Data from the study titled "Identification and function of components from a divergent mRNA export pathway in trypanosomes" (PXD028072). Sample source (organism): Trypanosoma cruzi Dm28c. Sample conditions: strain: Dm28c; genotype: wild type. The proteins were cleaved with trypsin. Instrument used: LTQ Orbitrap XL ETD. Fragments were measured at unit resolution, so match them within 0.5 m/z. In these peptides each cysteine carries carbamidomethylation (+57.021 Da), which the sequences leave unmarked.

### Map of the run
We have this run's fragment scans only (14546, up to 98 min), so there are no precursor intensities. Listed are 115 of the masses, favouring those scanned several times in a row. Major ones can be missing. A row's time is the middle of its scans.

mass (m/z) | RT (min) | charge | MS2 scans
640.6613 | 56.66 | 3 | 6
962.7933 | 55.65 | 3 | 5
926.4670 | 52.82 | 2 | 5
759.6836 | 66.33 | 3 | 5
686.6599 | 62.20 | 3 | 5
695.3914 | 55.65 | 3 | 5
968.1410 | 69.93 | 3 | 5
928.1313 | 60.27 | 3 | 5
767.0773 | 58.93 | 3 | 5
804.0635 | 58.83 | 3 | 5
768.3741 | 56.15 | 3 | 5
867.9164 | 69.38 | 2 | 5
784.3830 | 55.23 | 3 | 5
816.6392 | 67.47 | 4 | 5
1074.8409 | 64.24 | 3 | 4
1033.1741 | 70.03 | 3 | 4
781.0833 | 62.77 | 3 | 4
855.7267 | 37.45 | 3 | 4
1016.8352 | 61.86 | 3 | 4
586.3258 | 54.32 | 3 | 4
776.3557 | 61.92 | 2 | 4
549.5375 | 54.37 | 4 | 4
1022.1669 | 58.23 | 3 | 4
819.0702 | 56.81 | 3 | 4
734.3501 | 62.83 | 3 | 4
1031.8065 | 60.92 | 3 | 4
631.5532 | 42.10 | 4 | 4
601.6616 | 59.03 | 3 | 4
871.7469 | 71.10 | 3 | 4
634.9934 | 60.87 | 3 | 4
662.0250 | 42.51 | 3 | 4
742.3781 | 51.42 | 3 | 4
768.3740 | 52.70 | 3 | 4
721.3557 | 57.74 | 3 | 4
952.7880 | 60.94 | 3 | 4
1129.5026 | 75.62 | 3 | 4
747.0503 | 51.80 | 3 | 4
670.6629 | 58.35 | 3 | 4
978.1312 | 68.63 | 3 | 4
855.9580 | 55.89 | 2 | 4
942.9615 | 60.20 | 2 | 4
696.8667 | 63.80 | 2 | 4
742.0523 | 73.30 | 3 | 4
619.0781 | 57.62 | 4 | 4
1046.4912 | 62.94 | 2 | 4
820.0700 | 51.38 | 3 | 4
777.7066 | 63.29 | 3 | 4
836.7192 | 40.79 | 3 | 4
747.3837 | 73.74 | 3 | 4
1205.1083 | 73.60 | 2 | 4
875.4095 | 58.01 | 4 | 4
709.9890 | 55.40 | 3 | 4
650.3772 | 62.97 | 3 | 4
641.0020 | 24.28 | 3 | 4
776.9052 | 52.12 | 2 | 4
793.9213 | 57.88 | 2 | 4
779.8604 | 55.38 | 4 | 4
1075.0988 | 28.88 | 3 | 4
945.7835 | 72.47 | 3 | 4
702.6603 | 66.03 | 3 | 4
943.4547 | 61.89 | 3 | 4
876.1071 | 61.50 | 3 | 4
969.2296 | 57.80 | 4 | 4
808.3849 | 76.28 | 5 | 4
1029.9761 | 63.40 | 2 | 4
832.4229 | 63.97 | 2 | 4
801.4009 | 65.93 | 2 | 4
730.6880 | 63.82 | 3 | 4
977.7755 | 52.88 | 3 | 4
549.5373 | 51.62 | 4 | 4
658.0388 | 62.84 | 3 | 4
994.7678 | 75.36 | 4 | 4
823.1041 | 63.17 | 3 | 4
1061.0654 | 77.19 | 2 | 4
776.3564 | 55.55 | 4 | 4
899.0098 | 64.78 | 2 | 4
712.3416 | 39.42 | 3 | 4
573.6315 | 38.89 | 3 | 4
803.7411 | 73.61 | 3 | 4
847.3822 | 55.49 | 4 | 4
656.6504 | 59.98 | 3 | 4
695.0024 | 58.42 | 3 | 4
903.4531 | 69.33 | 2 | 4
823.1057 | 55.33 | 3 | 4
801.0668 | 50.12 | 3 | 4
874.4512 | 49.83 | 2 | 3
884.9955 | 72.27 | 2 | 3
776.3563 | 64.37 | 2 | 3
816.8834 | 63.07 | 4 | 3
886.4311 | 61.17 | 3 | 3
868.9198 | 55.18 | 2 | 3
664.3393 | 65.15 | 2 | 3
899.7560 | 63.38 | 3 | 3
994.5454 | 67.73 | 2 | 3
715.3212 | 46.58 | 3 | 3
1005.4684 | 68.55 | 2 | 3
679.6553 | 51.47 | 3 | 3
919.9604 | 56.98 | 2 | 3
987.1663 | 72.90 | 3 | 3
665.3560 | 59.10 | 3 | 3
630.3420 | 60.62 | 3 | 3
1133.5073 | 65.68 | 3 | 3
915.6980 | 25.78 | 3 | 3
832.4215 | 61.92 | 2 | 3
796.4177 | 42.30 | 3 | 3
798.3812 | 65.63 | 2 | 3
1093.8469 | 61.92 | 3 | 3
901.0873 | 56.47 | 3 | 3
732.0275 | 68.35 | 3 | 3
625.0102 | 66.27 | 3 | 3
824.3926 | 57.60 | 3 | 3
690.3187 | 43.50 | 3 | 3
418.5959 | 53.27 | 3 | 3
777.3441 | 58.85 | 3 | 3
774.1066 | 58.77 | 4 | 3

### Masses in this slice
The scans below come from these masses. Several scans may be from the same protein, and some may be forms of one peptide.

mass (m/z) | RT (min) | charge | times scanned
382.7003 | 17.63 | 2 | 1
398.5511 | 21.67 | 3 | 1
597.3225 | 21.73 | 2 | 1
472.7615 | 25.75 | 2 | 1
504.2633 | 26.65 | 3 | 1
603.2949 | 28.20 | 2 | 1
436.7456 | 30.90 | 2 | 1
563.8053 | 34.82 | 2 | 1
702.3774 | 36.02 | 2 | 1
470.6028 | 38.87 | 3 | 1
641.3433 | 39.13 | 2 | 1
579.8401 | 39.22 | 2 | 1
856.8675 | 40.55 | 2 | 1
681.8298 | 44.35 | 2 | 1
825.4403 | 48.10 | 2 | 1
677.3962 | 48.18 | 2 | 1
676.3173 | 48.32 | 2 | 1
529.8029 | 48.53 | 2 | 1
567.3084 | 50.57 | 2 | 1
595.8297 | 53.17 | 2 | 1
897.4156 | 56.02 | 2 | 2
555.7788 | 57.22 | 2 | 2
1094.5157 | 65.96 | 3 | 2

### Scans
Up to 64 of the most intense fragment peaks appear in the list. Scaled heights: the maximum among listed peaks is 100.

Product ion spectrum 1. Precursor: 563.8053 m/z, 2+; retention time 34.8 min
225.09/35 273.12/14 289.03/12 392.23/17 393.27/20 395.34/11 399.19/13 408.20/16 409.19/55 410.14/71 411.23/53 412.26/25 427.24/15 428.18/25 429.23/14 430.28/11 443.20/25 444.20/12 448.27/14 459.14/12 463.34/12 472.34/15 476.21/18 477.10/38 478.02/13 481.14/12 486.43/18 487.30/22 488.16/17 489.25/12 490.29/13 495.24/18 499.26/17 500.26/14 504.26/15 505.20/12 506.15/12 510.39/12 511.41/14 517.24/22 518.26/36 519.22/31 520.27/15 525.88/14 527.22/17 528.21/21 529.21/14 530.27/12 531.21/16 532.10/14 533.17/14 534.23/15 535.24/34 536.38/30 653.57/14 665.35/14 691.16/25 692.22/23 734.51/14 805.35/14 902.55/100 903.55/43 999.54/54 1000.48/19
Proposed sequence: HSPLMISVSR
Confidence: almost certain
Assigned peaks:
b(2): 225.09
y(4): 448.27
y(9)^2: 495.24
y(7): 805.35
y(8): 902.55
y(8) 13C: 903.55

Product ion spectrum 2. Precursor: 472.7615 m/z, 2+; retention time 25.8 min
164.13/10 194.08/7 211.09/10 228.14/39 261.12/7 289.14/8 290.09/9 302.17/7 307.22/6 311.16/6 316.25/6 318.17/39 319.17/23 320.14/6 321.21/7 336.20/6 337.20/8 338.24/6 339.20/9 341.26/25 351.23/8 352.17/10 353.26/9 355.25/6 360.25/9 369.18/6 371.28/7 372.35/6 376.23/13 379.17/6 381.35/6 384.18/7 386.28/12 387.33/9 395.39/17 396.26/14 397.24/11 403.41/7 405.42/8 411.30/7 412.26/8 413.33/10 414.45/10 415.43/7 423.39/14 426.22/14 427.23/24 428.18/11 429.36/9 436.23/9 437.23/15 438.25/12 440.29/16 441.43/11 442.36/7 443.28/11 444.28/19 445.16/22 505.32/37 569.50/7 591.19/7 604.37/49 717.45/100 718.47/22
Proposed sequence: VQISVENR
Confidence: highly likely
Next best: VQIVSENR [less likely]
These differ by one swap of neighbours.
Assigned peaks (best match):
b(2)-17: 211.09
b(2): 228.14
y(2): 289.14
b(3): 341.26
b(4)-17: 411.30
y(7)^2: 423.39
y(5): 604.37
y(6): 717.45
y(6) 13C: 718.47

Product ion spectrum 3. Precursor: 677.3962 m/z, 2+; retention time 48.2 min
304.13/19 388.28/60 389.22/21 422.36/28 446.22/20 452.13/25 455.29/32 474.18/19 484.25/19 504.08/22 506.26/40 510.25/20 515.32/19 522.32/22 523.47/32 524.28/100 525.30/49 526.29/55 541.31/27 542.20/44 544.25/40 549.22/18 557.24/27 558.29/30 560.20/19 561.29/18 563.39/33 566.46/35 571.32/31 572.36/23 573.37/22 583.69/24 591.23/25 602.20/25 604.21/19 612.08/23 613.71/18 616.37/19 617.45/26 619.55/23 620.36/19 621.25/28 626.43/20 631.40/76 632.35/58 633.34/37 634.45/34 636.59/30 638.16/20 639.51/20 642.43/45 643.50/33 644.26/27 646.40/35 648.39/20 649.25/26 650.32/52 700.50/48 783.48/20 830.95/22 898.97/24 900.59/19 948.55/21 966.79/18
Proposed sequence: VILQEAGAAIGVGR
Confidence: almost certain
Assigned peaks:
y(4): 388.28
y(4) 13C: 389.22
b(5)-17: 566.46
y(12)^2: 571.32
a(6) or y(7)-17: 626.43
b(6)-18: 636.59
y(7): 643.50
y(8): 700.50
y(10): 900.59
b(10)-18: 948.55
b(10): 966.79

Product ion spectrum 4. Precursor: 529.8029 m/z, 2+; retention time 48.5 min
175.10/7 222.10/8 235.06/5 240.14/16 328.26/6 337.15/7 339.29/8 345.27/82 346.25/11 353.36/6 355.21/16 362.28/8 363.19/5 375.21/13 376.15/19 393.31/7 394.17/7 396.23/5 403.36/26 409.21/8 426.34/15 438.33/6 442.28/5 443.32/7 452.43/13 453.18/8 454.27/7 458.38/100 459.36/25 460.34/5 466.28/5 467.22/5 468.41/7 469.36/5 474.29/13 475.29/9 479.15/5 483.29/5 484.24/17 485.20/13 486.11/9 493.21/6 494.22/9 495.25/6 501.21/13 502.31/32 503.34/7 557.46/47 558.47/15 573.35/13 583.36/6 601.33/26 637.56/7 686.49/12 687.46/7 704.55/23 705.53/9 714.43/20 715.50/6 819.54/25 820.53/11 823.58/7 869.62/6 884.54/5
Proposed sequence: (-17.03)-QKDFVIGIR
Confidence: almost certain
Assigned peaks:
y(1): 175.10
b(2)-18: 222.10
b(2): 240.14
y(3)-17: 328.26
b(3)-18: 337.15
y(3): 345.27
b(3): 355.21
y(4): 458.38
y(4) 13C: 459.36
a(4) or y(8)^2: 474.29
b(4)-18: 484.24
b(4): 502.31
b(4) 13C: 503.34
y(5): 557.46
y(5) 13C: 558.47
a(5): 573.35
b(5)-18: 583.36
b(5): 601.33
a(6) or y(6)-18: 686.49
y(6): 704.55
y(6) 13C: 705.53
b(6): 714.43
b(6) 13C: 715.50
y(7): 819.54
y(7) 13C: 820.53
b(8): 884.54

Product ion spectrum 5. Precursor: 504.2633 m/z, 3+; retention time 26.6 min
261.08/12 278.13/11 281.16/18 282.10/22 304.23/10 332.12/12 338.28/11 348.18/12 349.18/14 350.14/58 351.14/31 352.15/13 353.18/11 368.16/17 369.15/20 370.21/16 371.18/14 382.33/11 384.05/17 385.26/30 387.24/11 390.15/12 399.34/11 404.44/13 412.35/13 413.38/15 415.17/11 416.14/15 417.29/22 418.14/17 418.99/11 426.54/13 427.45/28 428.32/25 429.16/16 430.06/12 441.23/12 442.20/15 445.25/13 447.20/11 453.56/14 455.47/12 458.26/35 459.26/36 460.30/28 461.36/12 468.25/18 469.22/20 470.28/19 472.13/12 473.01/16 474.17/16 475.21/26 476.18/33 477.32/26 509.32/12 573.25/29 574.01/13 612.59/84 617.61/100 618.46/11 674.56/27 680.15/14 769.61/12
Proposed sequence: YNAQQHPVVAVER
Confidence: highly likely
Assigned peaks:
b(2): 278.13
y(2): 304.23
b(3): 349.18
y(7)^2 or y(3)-18: 385.26
b(4)-18: 459.26
y(5): 573.25
y(11)^2: 617.61
y(12)^2: 674.56

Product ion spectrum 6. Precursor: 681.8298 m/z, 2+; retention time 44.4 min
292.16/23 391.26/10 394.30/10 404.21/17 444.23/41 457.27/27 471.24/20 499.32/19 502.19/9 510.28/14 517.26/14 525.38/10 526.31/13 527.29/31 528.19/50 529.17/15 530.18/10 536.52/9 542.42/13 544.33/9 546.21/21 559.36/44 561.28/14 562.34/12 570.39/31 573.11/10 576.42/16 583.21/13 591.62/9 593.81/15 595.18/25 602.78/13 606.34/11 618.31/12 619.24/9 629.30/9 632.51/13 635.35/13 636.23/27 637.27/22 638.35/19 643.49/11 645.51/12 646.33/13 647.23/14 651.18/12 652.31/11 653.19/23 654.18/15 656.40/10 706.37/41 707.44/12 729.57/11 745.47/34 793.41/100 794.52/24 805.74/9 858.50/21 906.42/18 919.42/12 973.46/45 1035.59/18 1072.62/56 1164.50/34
Proposed sequence: VVEEISFDGPDR
Confidence: almost certain
Assigned peaks:
y(4): 444.23
b(4): 457.27
a(5): 542.42
y(5): 559.36
b(5): 570.39
y(11)^2: 632.51
y(6): 706.37
y(6) 13C: 707.44
y(7): 793.41
y(7) 13C: 794.52
y(8): 906.42
b(8): 919.42
y(9): 1035.59
y(10): 1164.50

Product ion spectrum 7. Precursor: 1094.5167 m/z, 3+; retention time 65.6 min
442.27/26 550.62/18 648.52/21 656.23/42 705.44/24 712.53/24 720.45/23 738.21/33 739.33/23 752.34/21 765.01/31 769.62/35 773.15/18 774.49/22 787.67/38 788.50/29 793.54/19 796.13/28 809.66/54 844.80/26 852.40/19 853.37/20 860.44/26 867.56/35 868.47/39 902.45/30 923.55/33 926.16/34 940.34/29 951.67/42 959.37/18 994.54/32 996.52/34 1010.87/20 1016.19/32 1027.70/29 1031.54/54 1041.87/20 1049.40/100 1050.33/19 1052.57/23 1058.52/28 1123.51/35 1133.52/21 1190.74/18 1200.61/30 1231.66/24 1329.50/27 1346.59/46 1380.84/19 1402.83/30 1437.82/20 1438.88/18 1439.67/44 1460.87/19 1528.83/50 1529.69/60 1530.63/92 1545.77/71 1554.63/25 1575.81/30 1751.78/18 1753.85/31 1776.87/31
Proposed sequence: unassigned

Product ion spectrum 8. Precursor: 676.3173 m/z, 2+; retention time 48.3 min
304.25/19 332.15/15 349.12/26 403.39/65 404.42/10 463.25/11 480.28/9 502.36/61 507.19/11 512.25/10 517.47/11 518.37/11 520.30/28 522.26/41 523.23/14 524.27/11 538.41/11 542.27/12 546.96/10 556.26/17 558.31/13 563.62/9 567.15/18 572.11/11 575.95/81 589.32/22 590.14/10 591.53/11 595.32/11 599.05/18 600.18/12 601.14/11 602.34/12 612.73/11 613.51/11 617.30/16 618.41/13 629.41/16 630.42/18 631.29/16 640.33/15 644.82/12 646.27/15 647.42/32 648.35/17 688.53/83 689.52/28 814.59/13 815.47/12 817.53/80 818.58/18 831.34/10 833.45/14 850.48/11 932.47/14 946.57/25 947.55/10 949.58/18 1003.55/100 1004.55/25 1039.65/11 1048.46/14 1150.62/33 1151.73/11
Proposed sequence: SNFGEEWVVER
Confidence: almost certain
Assigned peaks:
y(2): 304.25
b(3)-17: 332.15
b(3): 349.12
y(3): 403.39
y(3) 13C: 404.42
y(4): 502.36
y(9)^2: 575.95
b(6)-18: 646.27
y(5): 688.53
y(5) 13C: 689.52
y(6): 817.53
y(6) 13C: 818.58
b(7): 850.48
b(8)-17: 932.47
y(7): 946.57
y(7) 13C: 947.55
b(8): 949.58
y(8): 1003.55
y(8) 13C: 1004.55
b(9): 1048.46
y(9): 1150.62
y(9) 13C: 1151.73

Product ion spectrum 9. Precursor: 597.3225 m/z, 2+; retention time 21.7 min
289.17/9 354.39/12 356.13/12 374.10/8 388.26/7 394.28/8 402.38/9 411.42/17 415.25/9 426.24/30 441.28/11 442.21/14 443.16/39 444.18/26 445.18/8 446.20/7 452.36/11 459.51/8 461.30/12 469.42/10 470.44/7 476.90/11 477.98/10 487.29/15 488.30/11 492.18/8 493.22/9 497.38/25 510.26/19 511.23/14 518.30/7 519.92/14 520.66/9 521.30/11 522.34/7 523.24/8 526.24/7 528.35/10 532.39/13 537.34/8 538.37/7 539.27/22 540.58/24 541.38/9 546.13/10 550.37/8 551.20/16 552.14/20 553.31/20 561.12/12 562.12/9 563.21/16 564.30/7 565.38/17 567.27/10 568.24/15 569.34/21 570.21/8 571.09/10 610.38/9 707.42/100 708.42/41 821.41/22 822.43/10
Proposed sequence: LSATNPALHNR
Confidence: almost certain
Assigned peaks:
y(2): 289.17
y(6)^2: 354.39
y(7)^2: 411.42
y(3): 426.24
b(5): 487.29
y(9)^2: 497.38
y(4)-18: 521.30
y(4): 539.27
b(6)-17: 567.27
y(5): 610.38
y(6): 707.42
y(6) 13C: 708.42
y(7): 821.41
y(7) 13C: 822.43

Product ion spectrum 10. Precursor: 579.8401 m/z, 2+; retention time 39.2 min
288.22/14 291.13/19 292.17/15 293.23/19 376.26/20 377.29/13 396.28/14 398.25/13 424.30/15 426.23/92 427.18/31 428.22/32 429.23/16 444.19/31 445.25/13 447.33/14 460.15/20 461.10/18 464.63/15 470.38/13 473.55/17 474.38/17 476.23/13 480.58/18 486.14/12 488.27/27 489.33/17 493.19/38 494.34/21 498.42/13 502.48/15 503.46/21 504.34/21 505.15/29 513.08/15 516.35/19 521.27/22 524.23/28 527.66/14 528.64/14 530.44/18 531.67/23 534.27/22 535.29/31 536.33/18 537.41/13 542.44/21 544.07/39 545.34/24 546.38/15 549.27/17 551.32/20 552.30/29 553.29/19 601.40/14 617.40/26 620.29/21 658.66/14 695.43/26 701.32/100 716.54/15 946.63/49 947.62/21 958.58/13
Proposed sequence: VITEVIQSAAK
Confidence: more likely than not
Assigned peaks:
y(4): 376.26
y(5): 504.34
b(5): 542.44
y(6): 617.40
y(7): 716.54
y(9): 946.63
y(9) 13C: 947.62

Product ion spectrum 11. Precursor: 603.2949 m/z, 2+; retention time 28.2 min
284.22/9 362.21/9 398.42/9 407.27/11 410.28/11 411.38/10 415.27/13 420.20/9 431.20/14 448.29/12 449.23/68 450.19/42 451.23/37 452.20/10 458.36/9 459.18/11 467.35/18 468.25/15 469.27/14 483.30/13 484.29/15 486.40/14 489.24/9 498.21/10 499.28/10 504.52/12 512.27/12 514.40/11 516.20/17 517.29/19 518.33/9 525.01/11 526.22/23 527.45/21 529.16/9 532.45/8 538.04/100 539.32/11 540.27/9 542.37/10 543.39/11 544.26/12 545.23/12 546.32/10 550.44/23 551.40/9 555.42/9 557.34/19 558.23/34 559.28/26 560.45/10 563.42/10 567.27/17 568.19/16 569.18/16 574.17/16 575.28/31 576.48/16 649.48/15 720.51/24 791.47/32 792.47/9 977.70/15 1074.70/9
Proposed sequence: MPGEAAVTSAGSK
Confidence: almost certain
Assigned peaks:
y(4): 362.21
b(4): 415.27
y(5): 449.23
a(5): 458.36
b(5): 486.40
y(12)^2: 538.04
b(6)-18: 539.32
y(6): 550.44
y(6) 13C: 551.40
b(6): 557.34
y(7): 649.48
y(8): 720.51
y(9): 791.47
y(9) 13C: 792.47
y(11): 977.70
y(12): 1074.70

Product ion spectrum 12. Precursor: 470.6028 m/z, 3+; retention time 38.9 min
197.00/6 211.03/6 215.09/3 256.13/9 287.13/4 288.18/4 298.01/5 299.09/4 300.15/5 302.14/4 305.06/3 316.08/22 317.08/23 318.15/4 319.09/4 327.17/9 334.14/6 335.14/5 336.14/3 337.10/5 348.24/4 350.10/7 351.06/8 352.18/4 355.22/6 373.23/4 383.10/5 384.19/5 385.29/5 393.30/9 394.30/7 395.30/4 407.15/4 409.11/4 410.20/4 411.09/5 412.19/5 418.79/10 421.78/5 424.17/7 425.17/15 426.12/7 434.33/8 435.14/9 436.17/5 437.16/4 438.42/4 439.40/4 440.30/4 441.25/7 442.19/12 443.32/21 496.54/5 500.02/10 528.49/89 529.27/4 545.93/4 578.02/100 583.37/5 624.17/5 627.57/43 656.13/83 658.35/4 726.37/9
Proposed sequence: VGVVGLGGLGHM(+15.99)AVK
Confidence: almost certain
Assigned peaks:
b(3): 256.13
y(3): 317.08
a(4): 327.17
b(4): 355.22
y(13)^3: 418.79
y(9)^2: 443.32
y(10)^2: 500.02
y(11)^2: 528.49
y(12)^2: 578.02
y(13)^2: 627.57
y(14)^2: 656.13
y(6): 658.35

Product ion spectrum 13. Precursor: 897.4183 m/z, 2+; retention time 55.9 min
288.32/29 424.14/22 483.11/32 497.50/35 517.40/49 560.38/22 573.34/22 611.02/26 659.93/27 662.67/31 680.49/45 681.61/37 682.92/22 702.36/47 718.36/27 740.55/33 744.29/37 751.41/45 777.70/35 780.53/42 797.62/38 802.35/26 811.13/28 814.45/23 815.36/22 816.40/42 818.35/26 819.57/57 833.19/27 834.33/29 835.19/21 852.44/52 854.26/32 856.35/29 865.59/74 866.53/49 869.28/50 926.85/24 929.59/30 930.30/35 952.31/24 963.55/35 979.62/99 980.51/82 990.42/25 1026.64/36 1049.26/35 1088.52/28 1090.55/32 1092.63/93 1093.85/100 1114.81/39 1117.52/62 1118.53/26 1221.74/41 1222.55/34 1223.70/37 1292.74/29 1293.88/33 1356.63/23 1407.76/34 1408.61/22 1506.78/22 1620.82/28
Proposed sequence: GTDLDAELNNAYNDIR
Confidence: almost certain
Assigned peaks:
y(2): 288.32
y(4): 517.40
b(6): 573.34
y(5): 680.49
b(7): 702.36
y(6): 751.41
y(7): 865.59
y(7) 13C: 866.53
y(15)^2: 869.28
b(9): 929.59
y(8): 979.62
y(9): 1092.63
y(10): 1221.74
y(10) 13C: 1222.55
y(11): 1292.74
y(12): 1407.76
y(12) 13C: 1408.61
b(14): 1506.78

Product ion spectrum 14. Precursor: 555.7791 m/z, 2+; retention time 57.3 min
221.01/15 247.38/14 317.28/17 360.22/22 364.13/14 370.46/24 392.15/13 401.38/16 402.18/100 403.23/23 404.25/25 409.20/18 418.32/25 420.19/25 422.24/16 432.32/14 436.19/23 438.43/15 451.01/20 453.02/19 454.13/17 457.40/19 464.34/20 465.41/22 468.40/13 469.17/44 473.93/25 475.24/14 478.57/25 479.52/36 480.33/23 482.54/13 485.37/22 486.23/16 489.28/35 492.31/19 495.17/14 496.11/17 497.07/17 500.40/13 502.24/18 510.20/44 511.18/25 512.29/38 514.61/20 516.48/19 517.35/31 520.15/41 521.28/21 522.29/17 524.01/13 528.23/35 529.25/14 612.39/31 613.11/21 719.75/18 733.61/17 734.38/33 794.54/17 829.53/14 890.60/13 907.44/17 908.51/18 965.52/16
Proposed sequence: FVIDM(+15.99)ATLGQ
Confidence: highly likely
Assigned peaks:
y(3): 317.28
b(3): 360.22
y(4): 418.32
b(4)-18: 457.40
b(4): 475.24
y(5): 489.28
b(7): 794.54
b(8): 907.44

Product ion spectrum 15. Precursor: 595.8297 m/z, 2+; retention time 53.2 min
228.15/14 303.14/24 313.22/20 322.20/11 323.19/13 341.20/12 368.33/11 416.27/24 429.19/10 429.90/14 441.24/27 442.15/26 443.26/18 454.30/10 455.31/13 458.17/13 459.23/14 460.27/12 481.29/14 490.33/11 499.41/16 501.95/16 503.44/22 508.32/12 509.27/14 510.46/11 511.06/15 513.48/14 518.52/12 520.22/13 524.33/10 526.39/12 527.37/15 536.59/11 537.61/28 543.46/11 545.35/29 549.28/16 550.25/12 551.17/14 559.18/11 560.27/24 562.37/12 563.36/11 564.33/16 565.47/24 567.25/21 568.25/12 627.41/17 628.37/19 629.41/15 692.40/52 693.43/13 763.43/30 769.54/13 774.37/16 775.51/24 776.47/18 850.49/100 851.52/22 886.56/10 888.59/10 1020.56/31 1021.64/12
Proposed sequence: AVGLSAFELAGR
Confidence: almost certain
Assigned peaks:
b(3): 228.15
y(3): 303.14
a(4): 313.22
b(4)-18: 323.19
b(4): 341.20
y(4): 416.27
b(6)-18: 481.29
b(6): 499.41
y(5)-18: 527.37
y(5): 545.35
b(7)-18: 628.37
y(6): 692.40
y(6) 13C: 693.43
y(7): 763.43
b(8): 775.51
y(8): 850.49
y(8) 13C: 851.52
b(9): 888.59
y(10): 1020.56
y(10) 13C: 1021.64

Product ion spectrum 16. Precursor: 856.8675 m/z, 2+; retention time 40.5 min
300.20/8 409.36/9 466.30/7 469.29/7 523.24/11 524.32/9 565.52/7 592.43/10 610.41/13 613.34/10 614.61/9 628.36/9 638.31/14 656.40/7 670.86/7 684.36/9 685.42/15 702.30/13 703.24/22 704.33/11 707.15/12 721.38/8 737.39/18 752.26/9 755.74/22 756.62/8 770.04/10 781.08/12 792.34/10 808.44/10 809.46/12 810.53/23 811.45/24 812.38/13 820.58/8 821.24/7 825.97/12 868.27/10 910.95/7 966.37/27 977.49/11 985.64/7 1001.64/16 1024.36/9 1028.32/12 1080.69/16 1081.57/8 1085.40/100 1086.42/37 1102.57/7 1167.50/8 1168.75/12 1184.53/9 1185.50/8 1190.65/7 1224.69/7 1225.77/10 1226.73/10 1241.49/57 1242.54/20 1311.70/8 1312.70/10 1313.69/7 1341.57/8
Proposed sequence: VGDTVGVGCMVDSCEK
Confidence: almost certain
Assigned peaks:
y(4): 523.24
b(7)-18: 610.41
b(7): 628.36
y(5): 638.31
y(12)^2: 670.86
b(8): 685.42
y(13)^2: 721.38
y(6): 737.39
y(7): 868.27
y(8): 1028.32
y(9): 1085.40
y(9) 13C: 1086.42
y(10)-17: 1167.50
y(10): 1184.53
b(12): 1190.65
y(11): 1241.49
y(11) 13C: 1242.54

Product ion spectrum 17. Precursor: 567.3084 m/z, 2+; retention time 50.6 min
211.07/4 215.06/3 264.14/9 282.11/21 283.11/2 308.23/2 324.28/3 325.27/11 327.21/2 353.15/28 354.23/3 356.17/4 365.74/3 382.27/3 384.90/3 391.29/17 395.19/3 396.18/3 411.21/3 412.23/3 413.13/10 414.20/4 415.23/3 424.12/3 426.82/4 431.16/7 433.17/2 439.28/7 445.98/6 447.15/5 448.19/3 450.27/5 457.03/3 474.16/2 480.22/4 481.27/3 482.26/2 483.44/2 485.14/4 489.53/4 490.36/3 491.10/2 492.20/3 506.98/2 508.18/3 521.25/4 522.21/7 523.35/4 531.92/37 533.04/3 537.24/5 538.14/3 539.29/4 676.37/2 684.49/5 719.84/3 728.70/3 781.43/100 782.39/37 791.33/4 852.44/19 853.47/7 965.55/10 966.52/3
Proposed sequence: APLAPFSFQR
Confidence: almost certain
Assigned peaks:
b(3)-18: 264.14
b(3): 282.11
a(4): 325.27
b(4): 353.15
b(4) 13C: 354.23
y(6)^2: 391.29
y(9)^2: 531.92
y(4): 537.24
y(6): 781.43
y(6) 13C: 782.39
y(7): 852.44
y(7) 13C: 853.47
y(8): 965.55
y(8) 13C: 966.52

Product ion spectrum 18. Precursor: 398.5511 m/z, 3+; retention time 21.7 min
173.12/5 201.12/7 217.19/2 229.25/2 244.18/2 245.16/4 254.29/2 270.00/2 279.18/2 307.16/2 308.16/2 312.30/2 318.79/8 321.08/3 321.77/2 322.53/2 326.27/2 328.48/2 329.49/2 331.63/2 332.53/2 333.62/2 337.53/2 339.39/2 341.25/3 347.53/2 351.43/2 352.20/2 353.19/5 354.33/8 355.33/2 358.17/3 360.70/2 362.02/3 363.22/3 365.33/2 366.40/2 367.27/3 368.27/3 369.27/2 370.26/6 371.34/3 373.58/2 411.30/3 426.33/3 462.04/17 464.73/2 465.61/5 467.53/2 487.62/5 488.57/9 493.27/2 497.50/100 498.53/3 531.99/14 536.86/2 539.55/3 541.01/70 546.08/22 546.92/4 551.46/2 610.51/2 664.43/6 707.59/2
The same neutral mass as scan 9, in a different charge state and at about the same time. Shared peaks include that scan's y(3), y(4), y(5), y(6), y(6)^2 and y(9)^2.
Proposed sequence: LSATNPALHNR
Confidence: almost certain
Assigned peaks:
b(2): 201.12
y(6)^2: 354.33
y(3): 426.33
y(8)^2: 462.04
y(9)-18^2: 488.57
y(9)^2: 497.50
y(10)-18^2: 531.99
y(4): 539.55
y(10)^2: 541.01
y(5): 610.51
y(6): 707.59

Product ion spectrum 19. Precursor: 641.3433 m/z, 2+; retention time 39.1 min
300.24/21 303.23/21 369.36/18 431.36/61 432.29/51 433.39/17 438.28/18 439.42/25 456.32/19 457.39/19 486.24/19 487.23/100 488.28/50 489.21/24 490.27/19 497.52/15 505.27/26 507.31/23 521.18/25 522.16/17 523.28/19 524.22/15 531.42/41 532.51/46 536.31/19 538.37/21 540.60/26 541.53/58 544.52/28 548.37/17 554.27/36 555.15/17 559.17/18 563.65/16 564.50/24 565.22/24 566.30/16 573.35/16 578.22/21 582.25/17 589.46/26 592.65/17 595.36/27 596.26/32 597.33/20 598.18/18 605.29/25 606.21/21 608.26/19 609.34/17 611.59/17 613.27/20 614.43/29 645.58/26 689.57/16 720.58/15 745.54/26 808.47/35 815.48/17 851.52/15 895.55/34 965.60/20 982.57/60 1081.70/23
Proposed sequence: SIVSSYTLQQR
Confidence: almost certain
Assigned peaks:
b(3): 300.24
y(2): 303.23
b(4)-18: 369.36
y(3): 431.36
b(5)-18: 456.32
y(9)^2: 541.53
y(4): 544.52
y(5): 645.58
y(6): 808.47
b(8): 851.52
y(7): 895.55
y(8)-17: 965.60
y(8): 982.57
y(9): 1081.70

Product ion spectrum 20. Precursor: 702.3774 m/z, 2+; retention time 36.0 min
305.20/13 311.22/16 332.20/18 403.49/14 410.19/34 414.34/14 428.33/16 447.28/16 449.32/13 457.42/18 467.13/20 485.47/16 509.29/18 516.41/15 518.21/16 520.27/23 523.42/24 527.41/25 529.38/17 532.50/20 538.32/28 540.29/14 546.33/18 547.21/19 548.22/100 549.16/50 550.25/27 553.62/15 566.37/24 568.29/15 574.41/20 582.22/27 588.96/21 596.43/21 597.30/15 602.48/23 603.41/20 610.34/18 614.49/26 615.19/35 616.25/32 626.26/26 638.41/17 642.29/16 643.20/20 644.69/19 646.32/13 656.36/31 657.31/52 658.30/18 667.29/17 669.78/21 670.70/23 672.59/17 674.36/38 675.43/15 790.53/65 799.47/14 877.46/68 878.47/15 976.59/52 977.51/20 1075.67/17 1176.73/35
Proposed sequence: NITVVSPSGTSVSR
Confidence: highly likely
Assigned peaks:
b(3)-18: 311.22
b(4)-18: 410.19
b(4): 428.33
b(5)-18: 509.29
b(5): 527.41
y(11)^2: 538.32
y(12)^2: 588.96
b(6)-18: 596.43
b(6): 614.49
y(8): 790.53
y(9): 877.46
y(9) 13C: 878.47
y(10): 976.59
y(10) 13C: 977.51
y(11): 1075.67
y(12): 1176.73

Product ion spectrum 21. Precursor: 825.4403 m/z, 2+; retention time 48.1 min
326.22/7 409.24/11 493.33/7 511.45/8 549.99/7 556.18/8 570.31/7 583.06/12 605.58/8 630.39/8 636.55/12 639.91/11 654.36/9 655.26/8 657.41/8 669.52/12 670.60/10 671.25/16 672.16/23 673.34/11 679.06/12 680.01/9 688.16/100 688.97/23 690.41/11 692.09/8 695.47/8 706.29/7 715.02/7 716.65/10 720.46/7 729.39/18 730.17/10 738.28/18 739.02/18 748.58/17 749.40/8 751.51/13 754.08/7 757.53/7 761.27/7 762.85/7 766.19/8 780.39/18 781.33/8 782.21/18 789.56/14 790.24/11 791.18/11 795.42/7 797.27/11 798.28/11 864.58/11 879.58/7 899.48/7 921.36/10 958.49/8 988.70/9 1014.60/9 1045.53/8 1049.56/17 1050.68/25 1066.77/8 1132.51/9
Proposed sequence: SSTPLDGKLDIQFTK
Confidence: almost certain
Assigned peaks:
y(10)^2: 583.06
y(5): 636.55
y(12)^2: 688.16
y(6): 751.51
y(14)^2: 782.21
y(7): 864.58
b(9): 899.48
b(10): 1014.60
y(9): 1049.56

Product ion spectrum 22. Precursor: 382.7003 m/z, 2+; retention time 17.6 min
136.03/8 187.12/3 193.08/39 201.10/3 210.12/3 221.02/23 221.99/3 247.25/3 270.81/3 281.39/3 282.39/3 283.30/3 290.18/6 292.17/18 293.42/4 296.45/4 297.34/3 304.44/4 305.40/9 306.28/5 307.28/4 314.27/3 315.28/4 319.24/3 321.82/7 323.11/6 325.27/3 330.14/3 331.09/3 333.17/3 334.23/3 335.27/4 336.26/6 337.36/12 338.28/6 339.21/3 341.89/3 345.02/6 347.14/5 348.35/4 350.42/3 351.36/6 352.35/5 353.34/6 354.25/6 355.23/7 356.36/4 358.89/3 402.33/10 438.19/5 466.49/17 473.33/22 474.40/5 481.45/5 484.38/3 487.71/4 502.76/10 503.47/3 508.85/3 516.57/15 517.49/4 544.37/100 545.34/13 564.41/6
Proposed sequence: GYAAPSAK
Confidence: almost certain
Assigned peaks:
imm Y: 136.03
a(2): 193.08
b(2): 221.02
b(3): 292.17
y(3): 305.40
y(4): 402.33
y(5): 473.33
y(5) 13C: 474.40
y(6): 544.37
y(6) 13C: 545.34

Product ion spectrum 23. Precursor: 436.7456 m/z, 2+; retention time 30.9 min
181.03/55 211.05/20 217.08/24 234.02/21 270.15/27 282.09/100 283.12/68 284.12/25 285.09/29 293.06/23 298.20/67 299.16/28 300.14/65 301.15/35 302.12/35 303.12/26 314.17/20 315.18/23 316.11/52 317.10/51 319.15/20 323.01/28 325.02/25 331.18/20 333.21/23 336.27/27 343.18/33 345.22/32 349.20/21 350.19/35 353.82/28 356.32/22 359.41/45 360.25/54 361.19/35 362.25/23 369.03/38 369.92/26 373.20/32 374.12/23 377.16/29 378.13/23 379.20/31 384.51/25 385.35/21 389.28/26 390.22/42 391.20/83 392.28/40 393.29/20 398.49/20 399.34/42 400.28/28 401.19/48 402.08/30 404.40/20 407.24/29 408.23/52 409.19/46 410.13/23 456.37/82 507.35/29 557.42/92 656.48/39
Proposed sequence: DTVTPLAR
Confidence: more likely than not
Next best: DTVTPIAR [less likely]
The sequence fits with Ile and with Leu.
Assigned peaks (best match):
b(2): 217.08
b(3)-18: 298.20
b(3): 316.11
y(3): 359.41
y(4): 456.37
y(5): 557.42
y(6): 656.48

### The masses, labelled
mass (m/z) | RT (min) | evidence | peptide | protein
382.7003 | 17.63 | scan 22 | GYAAPSAK | Putative NADP-dependent alcohol hydrogenase (A0A2V2UNT1)
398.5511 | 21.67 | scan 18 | LSATNPALHNR | Cytoskeleton-associated protein CAP5.5 (V5DES7)
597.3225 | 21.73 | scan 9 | LSATNPALHNR | Cytoskeleton-associated protein CAP5.5 (V5DES7)
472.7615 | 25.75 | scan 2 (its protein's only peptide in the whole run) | VQISVENR | IQ calmodulin-binding protein (V5BSD1) (rests on one peptide)
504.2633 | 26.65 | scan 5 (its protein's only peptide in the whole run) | YNAQQHPVVAVER | Calcium-binding protein (V5BU66) (rests on one peptide)
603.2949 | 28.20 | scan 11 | MPGEAAVTSAGSK | Cytoskeleton-associated protein CAP5.5 (V5DES7)
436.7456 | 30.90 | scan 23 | DTVTPLAR (I or L uncertain) | Putative retrotransposon hot spot (RHS) protein (A0A2V2VV79)
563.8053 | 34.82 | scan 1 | HSPLMISVSR | Cytoskeleton-associated protein CAP5.5 (V5DES7)
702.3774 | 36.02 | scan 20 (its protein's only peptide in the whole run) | NITVVSPSGTSVSR | Ribose-phosphate pyrophosphokinase (V5BQZ6) (rests on one peptide)
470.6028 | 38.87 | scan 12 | VGVVGLGGLGHM(+15.99)AVK | Putative NADP-dependent alcohol hydrogenase (A0A2V2UNT1)
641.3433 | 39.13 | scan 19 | SIVSSYTLQQR | RESC1/2 CYTH-like domain-containing protein (V5BVS4)
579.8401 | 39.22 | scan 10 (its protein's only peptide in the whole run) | VITEVIQSAAK (uncertain) | Kinesin (V5AK68), if the peptide is right (rests on one peptide)
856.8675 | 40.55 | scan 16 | VGDTVGVGCMVDSCEK | Putative NADP-dependent alcohol hydrogenase (A0A2V2UNT1)
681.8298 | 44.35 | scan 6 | VVEEISFDGPDR | Heat shock protein HslVU (V5BL31)
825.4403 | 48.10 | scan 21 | SSTPLDGKLDIQFTK | Cytoskeleton-associated protein CAP5.5 (V5DES7)
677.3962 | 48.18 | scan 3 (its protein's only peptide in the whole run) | VILQEAGAAIGVGR | Glucosidase II subunit alpha (V5D5S5) (rests on one peptide)
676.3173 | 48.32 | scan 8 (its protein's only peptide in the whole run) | SNFGEEWVVER | Putative retrotransposon hot spot protein (RHS) (A0A2V2VBZ0) (rests on one peptide)
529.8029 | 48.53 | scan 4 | (-17.03)-QKDFVIGIR | Cytoskeleton-associated protein CAP5.5 (V5DES7)
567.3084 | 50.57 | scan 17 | APLAPFSFQR | Putative NADP-dependent alcohol hydrogenase (A0A2V2UNT1)
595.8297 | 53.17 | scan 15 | AVGLSAFELAGR | RESC1/2 CYTH-like domain-containing protein (V5BVS4)
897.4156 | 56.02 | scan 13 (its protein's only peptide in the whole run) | GTDLDAELNNAYNDIR | DUF4201 domain-containing protein (V5BXZ9) (rests on one peptide)
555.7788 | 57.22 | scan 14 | FVIDM(+15.99)ATLGQ | Putative NADP-dependent alcohol hydrogenase (A0A2V2UNT1)
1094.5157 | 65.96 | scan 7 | unlabelled | -

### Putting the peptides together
- Scans 1, 4, 9, 11, 18 and 21: 5 peptides of Cytoskeleton-associated protein CAP5.5 (TCDM_05540, V5DES7). These scans cover residues 577-586, 646-680 and 699-711 of its 792 residues.
- Scans 12, 14, 16, 17 and 22: 5 peptides of Putative NADP-dependent alcohol hydrogenase (C4B63_145g18, A0A2V2UNT1). These scans cover residues 7-24, 82-97, 180-194 and 342-351 of its 351 residues.
- Scans 15 and 19: 2 peptides of RESC1/2 CYTH-like domain-containing protein (TCDM_02546, V5BVS4). These scans cover residues 241-251 and 442-453 of its 472 residues.